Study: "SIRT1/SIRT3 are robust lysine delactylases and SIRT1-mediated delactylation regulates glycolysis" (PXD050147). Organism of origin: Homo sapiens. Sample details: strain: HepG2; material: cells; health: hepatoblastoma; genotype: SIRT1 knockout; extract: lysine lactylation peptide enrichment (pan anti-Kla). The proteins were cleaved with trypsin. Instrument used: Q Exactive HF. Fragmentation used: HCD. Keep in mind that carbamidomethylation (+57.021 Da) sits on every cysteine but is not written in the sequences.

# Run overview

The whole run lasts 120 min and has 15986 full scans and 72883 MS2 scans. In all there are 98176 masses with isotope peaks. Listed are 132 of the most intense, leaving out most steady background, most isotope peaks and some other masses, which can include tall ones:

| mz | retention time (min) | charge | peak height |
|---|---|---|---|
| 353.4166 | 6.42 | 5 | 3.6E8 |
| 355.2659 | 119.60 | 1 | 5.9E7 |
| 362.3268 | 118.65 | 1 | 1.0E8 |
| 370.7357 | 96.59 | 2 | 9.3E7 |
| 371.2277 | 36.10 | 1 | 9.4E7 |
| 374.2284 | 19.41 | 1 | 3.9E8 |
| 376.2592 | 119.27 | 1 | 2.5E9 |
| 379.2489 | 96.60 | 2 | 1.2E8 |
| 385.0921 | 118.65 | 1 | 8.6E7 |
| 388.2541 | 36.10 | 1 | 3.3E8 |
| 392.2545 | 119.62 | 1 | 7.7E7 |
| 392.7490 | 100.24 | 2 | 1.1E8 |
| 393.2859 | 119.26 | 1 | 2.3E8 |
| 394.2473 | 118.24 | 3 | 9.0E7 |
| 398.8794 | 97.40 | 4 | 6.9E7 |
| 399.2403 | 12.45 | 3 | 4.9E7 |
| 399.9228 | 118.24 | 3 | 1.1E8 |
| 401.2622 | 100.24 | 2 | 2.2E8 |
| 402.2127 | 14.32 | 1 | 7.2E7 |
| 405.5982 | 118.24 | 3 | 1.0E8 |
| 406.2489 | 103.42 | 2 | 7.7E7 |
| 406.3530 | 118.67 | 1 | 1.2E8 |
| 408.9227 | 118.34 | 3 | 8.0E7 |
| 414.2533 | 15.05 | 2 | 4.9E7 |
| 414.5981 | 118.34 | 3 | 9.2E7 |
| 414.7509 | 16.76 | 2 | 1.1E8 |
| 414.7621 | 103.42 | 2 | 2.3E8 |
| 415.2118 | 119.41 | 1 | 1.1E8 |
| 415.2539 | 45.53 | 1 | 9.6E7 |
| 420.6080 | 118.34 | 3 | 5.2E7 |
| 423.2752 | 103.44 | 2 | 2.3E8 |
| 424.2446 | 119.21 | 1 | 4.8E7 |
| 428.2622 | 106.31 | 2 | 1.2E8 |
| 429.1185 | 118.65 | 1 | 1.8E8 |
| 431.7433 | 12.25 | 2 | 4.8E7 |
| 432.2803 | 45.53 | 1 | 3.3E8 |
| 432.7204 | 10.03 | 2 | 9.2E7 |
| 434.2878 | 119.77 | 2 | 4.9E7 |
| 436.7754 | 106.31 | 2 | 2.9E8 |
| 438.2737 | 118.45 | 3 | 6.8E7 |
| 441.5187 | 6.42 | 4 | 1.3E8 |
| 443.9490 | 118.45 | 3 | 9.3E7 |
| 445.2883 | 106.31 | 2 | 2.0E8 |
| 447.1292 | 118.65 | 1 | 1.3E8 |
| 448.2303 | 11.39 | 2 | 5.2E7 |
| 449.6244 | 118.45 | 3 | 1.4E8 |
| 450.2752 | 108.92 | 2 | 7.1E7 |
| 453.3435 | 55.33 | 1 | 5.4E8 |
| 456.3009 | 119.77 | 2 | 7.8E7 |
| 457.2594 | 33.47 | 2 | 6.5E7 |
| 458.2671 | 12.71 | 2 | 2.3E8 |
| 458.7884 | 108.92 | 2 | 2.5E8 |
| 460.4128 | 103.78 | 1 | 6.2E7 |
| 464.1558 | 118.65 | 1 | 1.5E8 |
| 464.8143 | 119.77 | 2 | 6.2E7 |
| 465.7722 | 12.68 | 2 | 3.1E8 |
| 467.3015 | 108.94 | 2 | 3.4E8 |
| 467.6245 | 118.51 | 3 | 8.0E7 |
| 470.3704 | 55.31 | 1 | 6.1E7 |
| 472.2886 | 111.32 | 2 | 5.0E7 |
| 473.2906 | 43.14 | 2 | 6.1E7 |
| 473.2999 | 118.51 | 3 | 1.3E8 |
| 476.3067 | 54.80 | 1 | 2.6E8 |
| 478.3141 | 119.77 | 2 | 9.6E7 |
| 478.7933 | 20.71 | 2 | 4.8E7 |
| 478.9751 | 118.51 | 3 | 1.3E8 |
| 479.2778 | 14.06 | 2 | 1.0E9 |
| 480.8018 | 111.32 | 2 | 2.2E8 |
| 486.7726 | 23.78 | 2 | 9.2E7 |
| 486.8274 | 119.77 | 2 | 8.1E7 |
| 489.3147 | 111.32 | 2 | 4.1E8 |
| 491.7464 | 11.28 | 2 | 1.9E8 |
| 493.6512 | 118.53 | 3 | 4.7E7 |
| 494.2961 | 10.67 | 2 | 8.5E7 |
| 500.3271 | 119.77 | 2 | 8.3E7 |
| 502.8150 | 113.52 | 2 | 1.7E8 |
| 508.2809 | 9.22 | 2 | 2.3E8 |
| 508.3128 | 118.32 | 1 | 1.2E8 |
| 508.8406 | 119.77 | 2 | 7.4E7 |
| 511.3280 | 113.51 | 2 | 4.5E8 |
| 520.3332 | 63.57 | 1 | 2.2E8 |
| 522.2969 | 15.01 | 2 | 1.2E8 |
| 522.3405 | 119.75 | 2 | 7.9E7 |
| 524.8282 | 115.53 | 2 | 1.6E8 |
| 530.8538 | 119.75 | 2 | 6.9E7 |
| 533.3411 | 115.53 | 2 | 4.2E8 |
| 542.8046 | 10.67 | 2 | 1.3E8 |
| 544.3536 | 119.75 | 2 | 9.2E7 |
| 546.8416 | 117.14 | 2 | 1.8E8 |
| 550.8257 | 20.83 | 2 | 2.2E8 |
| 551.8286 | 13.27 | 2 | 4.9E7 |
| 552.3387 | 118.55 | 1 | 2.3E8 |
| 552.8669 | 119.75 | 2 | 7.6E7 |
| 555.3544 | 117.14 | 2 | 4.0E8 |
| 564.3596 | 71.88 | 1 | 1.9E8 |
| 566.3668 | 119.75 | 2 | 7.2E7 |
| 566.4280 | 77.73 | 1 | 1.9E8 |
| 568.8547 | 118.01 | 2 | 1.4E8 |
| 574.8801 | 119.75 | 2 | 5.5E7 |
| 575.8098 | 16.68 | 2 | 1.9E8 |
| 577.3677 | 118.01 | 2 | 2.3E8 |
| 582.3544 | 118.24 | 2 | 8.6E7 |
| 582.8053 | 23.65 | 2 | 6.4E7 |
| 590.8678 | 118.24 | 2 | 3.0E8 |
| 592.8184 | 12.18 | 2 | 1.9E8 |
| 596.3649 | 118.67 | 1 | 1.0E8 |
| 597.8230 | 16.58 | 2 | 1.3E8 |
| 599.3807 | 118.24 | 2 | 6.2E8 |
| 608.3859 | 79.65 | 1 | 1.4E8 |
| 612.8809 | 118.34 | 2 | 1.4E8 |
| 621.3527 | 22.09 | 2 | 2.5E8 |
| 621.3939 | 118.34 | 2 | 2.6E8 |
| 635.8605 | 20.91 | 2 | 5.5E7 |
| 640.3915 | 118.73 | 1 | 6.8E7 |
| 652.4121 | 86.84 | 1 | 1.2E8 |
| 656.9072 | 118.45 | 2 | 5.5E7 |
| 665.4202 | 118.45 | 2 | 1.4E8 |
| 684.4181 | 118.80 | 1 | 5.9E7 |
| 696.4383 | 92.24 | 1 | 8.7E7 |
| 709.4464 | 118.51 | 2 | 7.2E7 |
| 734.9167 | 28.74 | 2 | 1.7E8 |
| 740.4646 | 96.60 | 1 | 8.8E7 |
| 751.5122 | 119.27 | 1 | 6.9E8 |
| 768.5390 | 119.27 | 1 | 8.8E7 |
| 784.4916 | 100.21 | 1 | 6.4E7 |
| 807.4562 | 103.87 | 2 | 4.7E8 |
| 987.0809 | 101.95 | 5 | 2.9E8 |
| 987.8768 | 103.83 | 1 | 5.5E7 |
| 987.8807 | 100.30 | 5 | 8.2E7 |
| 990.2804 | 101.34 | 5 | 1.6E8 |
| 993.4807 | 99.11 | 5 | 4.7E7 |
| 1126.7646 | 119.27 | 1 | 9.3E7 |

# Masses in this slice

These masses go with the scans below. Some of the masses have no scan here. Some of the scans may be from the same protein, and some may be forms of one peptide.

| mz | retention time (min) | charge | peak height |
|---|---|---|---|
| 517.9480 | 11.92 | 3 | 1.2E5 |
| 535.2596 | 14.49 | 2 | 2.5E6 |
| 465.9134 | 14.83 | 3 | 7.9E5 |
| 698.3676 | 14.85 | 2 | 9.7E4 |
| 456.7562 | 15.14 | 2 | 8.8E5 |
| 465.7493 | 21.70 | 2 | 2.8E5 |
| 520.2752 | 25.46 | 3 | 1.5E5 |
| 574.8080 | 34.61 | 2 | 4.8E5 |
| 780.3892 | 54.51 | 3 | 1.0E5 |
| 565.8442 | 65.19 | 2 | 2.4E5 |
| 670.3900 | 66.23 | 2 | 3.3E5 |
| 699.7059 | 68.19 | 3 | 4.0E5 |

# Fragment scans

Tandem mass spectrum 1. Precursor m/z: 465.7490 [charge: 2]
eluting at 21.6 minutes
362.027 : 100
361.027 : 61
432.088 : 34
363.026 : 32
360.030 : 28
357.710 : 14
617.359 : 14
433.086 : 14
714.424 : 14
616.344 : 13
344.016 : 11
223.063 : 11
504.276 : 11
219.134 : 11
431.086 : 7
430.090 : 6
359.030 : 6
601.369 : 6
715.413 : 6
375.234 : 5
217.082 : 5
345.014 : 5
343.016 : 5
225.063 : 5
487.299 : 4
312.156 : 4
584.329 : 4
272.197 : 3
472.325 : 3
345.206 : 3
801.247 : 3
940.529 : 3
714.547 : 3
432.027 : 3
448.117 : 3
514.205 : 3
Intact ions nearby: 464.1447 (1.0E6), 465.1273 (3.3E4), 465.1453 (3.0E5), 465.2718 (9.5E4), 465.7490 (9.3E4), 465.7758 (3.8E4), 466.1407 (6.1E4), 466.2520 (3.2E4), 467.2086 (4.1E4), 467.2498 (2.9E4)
Interpretation: TDPLEK(lac)R
Estimated probability: 40%
From: Zinc finger protein ubi-d4 (DPF2, Q92785), if the peptide is right
Assigned peaks: 357.71 [y5^2+] | 617.36 [y4] | 504.28 [y3] | 375.23 [y2] | 217.08 [b2]

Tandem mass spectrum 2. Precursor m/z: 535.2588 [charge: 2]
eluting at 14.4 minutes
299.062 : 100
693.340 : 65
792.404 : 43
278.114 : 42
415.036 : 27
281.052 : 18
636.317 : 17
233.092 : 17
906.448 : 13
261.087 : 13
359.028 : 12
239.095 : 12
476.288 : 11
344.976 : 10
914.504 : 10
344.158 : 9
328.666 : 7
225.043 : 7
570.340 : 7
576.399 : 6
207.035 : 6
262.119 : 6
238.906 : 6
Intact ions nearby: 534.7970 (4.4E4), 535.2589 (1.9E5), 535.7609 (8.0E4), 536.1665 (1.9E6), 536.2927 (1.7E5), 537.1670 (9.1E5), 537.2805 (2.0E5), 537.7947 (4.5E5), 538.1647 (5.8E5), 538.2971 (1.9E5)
Interpretation: YNVGCTK(lac)R
Estimated probability: 90%
From: Polyhomeotic-like protein 2 (PHC2, Q8IXK0)
Assigned peaks: 693.34 [y5] | 792.40 [y6] | 278.11 [b2] | 636.32 [y4] | 906.45 [y7] | 261.09 [b2-17] | 476.29 [y3]

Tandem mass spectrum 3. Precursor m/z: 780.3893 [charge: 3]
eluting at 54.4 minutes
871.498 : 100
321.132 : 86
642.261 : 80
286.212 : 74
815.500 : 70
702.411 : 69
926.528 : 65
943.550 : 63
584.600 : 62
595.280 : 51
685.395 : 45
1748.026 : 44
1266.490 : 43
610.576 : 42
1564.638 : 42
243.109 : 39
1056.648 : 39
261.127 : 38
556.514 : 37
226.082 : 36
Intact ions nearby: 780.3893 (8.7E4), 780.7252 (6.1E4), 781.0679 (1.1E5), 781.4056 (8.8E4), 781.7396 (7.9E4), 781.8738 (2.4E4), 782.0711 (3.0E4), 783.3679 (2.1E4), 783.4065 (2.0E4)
Interpretation: VTQHESDNENEIQIQNK(lac)LK
Estimated probability: 40%
From: Zinc finger MYM-type protein 4 (ZMYM4, Q5VZL5), if the peptide is right
Assigned peaks: 642.26 [b11^2+] | 815.50 [y6] | 702.41 [y5] | 926.53 [y7-17] | 943.55 [y7] | 595.28 [b5] | 685.40 [y5-17] | 1266.49 [b11-17] | 243.11 [internal-QN] | 1056.65 [y8]

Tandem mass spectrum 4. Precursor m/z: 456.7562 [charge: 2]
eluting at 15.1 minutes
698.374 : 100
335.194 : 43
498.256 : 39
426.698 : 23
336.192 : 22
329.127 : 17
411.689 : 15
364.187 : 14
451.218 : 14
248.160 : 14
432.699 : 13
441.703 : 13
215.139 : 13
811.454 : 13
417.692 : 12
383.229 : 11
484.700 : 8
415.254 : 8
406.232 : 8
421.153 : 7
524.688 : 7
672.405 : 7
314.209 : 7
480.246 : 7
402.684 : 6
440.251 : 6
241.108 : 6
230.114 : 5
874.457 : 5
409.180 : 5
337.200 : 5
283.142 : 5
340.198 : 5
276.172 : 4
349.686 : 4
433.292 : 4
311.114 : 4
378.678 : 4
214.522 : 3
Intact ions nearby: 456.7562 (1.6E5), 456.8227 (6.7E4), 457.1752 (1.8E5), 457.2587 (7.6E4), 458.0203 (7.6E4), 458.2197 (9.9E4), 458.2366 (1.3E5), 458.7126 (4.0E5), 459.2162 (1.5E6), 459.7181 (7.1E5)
Interpretation: TLK(lac)YSTK
Estimated probability: 90%
From: Zinc finger MYM-type protein 4 (ZMYM4, Q5VZL5)
Assigned peaks: 698.37 [y5] | 335.19 [y3] | 498.26 [y4] | 336.19 [internal-K(lac)Y-28] | 364.19 [internal-K(lac)Y] | 451.22 [internal-K(lac)YS] | 248.16 [y2] | 215.14 [b2] | 811.45 [y6] | 415.25 [b3] | 406.23 [y6^2+] | 314.21 [internal-LK(lac)] | 480.25 [y4-18] | 349.69 [y5^2+]

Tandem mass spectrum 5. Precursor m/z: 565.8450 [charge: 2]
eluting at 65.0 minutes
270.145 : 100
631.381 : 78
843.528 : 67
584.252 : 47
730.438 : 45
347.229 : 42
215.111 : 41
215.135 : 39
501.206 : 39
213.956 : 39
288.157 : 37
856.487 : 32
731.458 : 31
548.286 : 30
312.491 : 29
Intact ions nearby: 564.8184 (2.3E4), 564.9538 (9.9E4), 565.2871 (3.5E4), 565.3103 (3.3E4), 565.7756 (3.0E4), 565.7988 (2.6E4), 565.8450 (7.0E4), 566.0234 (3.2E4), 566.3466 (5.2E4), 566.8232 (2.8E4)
Interpretation: SSLLVGNLK(lac)K
Estimated probability: 35%
From: Polyhomeotic-like protein 2 (PHC2, Q8IXK0), if the peptide is right
Assigned peaks: 270.15 [b3-18] | 631.38 [y5] | 843.53 [y7] | 730.44 [y6] | 347.23 [y2] | 288.16 [b3]

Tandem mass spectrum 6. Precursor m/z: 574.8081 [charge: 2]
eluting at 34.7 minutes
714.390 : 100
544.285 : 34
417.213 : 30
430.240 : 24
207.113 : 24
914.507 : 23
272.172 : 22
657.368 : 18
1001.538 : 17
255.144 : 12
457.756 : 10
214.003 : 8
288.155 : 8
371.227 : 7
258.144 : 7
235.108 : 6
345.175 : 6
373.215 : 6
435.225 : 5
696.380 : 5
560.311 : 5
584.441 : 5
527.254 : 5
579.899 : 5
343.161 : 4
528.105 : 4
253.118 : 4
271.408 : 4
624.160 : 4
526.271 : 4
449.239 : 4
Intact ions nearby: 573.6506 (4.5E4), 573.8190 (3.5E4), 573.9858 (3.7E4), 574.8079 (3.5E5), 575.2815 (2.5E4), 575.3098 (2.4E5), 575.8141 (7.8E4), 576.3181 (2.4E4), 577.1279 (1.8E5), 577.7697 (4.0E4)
Interpretation: FSK(lac)GLNGTPR
Estimated probability: 90%
From: Lysine-specific demethylase 2B (KDM2B, Q8NHM5)
Assigned peaks: 714.39 [y7] | 544.29 [y5] | 417.21 [b3-18] | 430.24 [y4] | 207.11 [a2] | 914.51 [y8] | 272.17 [y2] | 657.37 [y6] | 1001.54 [y9] | 255.14 [y2-17] | 457.76 [y8^2+] | 288.16 [internal-SK(lac)] | 371.23 [internal-K(lac)GL] | 258.14 [internal-K(lac)G] | 235.11 [b2] | 345.18 [internal-SK(lac)G] | 373.22 [y3] | 435.23 [b3] | 696.38 [y7-18] | 527.25 [y5-17] | 526.27 [y5-18] | 449.24 [y8-17^2+]

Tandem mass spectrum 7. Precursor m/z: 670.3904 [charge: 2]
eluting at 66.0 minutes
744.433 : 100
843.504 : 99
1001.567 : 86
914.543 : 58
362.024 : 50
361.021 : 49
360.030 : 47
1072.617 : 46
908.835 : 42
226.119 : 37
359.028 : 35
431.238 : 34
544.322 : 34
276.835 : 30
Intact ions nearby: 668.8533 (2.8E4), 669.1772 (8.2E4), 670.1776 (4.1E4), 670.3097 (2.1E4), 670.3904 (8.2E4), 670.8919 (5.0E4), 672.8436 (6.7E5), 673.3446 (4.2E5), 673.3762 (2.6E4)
Interpretation: LGPASAVK(lac)LAANR
Estimated probability: 90%
From: Lysine-specific demethylase 2B (KDM2B, Q8NHM5)
Assigned peaks: 744.43 [y6] | 843.50 [y7] | 1001.57 [y9] | 914.54 [y8] | 1072.62 [y10] | 226.12 [internal-GPA] | 431.24 [y4] | 544.32 [y5]

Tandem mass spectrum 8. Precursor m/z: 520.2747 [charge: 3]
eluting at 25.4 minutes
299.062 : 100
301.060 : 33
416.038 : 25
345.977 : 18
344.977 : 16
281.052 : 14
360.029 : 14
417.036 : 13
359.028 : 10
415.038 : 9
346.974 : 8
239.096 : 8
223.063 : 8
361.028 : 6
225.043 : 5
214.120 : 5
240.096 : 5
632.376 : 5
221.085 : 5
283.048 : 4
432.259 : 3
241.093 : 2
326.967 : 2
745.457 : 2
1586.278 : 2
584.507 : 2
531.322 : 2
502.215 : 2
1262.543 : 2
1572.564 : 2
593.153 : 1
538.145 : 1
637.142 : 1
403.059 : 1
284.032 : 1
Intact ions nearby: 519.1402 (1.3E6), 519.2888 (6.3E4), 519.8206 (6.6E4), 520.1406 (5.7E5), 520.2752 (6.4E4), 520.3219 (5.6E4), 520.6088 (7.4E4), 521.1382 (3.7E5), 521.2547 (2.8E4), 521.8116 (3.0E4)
Interpretation: QESEPDKLTVGK(lac)R
Estimated probability: 40%
From: Zinc finger MYM-type protein 4 (ZMYM4, Q5VZL5), if the peptide is right
Assigned peaks: 240.10 [b2-18] | 632.38 [y5] | 432.26 [y3] | 745.46 [y6] | 531.32 [y4]

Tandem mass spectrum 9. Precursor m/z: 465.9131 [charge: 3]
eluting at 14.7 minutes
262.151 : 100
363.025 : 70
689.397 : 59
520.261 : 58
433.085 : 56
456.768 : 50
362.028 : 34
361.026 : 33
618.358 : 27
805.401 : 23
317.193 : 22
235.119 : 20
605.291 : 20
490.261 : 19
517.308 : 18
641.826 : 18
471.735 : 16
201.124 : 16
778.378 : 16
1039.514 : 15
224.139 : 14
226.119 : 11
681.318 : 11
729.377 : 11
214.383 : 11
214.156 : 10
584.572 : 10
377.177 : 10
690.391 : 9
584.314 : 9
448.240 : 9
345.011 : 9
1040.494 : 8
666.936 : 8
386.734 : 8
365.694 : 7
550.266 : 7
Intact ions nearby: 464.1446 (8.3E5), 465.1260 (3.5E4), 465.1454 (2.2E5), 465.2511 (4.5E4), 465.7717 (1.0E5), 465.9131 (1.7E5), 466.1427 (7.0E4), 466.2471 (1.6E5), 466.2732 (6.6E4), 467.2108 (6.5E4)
Interpretation: LDKPHK(lac)DLDSR
Estimated probability: 90%
From: Zinc finger MYM-type protein 4 (ZMYM4, Q5VZL5)
Assigned peaks: 262.15 [y2] | 520.26 [y8^2+] | 805.40 [y6] | 605.29 [y5] | 490.26 [y4] | 641.83 [y10^2+] | 471.74 [y7^2+] | 201.12 [a2] | 1039.51 [y8] | 377.18 [y3] | 584.31 [y9^2+]

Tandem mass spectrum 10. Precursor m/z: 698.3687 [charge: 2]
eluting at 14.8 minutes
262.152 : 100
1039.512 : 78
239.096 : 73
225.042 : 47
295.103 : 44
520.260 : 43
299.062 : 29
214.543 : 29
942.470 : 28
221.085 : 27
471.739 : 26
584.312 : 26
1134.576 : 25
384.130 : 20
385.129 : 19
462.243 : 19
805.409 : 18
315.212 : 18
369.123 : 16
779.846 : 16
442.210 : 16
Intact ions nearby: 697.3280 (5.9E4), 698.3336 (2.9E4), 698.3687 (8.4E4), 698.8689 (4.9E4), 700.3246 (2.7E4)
Same neutral mass as scan 9, at another charge and at about the same time. Shared peaks include scan 9's y2, y6, y7^2+, y8, y8^2+ and y9^2+.
Interpretation: LDKPHK(lac)DLDSR
Estimated probability: 85%
From: Zinc finger MYM-type protein 4 (ZMYM4, Q5VZL5)
Assigned peaks: 262.15 [y2] | 1039.51 [y8] | 520.26 [y8^2+] | 942.47 [y7] | 471.74 [y7^2+] | 584.31 [y9^2+] | 1134.58 [b9] | 805.41 [y6]

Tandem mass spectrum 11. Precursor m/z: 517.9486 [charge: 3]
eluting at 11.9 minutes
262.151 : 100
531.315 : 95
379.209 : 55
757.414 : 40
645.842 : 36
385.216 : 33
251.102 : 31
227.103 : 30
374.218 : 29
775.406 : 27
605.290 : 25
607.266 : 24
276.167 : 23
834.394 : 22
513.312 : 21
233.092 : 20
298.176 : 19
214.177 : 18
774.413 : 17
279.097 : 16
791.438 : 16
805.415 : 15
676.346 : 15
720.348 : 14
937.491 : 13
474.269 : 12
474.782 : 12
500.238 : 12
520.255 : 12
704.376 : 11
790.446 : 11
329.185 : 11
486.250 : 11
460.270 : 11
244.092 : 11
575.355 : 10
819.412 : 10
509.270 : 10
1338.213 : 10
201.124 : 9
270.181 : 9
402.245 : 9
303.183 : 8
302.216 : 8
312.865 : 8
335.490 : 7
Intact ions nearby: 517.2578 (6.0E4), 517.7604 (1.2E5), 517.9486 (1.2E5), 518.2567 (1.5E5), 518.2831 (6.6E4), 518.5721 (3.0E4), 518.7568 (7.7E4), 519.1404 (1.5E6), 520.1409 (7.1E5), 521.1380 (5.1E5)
Interpretation: RLDKPHK(lac)DLDSR
Estimated probability: 40%
From: Zinc finger MYM-type protein 4 (ZMYM4, Q5VZL5), if the peptide is right
Assigned peaks: 262.15 [y2] | 645.84 [b10^2+] | 385.22 [b3] | 374.22 [b6^2+] | 605.29 [y5] | 513.31 [b4] | 805.42 [y6] | 474.27 [b7^2+] | 520.26 [y8^2+]

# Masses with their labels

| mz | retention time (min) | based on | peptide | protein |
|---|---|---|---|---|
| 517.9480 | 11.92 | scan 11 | RLDKPHK(lac)DLDSR (only a guess) | ZMYM4, if the peptide is right |
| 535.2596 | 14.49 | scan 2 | YNVGCTK(lac)R | PHC2 |
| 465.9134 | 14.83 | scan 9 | LDKPHK(lac)DLDSR | ZMYM4 |
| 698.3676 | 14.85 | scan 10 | LDKPHK(lac)DLDSR | ZMYM4 |
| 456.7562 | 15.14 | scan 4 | TLK(lac)YSTK | ZMYM4 |
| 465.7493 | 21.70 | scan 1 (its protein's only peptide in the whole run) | TDPLEK(lac)R (only a guess) | DPF2, if the peptide is right (rests on one peptide) |
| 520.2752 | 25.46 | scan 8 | QESEPDKLTVGK(lac)R (only a guess) | ZMYM4, if the peptide is right |
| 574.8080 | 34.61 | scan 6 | FSK(lac)GLNGTPR | KDM2B |
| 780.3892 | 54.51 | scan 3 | VTQHESDNENEIQIQNK(lac)LK (only a guess) | ZMYM4, if the peptide is right |
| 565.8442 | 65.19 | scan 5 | SSLLVGNLK(lac)K (only a guess) | PHC2, if the peptide is right |
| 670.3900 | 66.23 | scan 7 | LGPASAVK(lac)LAANR | KDM2B |
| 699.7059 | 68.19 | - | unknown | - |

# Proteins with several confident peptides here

- Scans 4, 9 and 10: 2 peptides of Zinc finger MYM-type protein 4 (ZMYM4, Q5VZL5). These scans cover residues 183-193 and 1413-1419 of its 1548 residues. Scans 3, 8 and 11 may belong here too.
- Scans 6 and 7: 2 peptides of Lysine-specific demethylase 2B (KDM2B, Q8NHM5). These scans cover residues 589-601 and 997-1006 of its 1336 residues.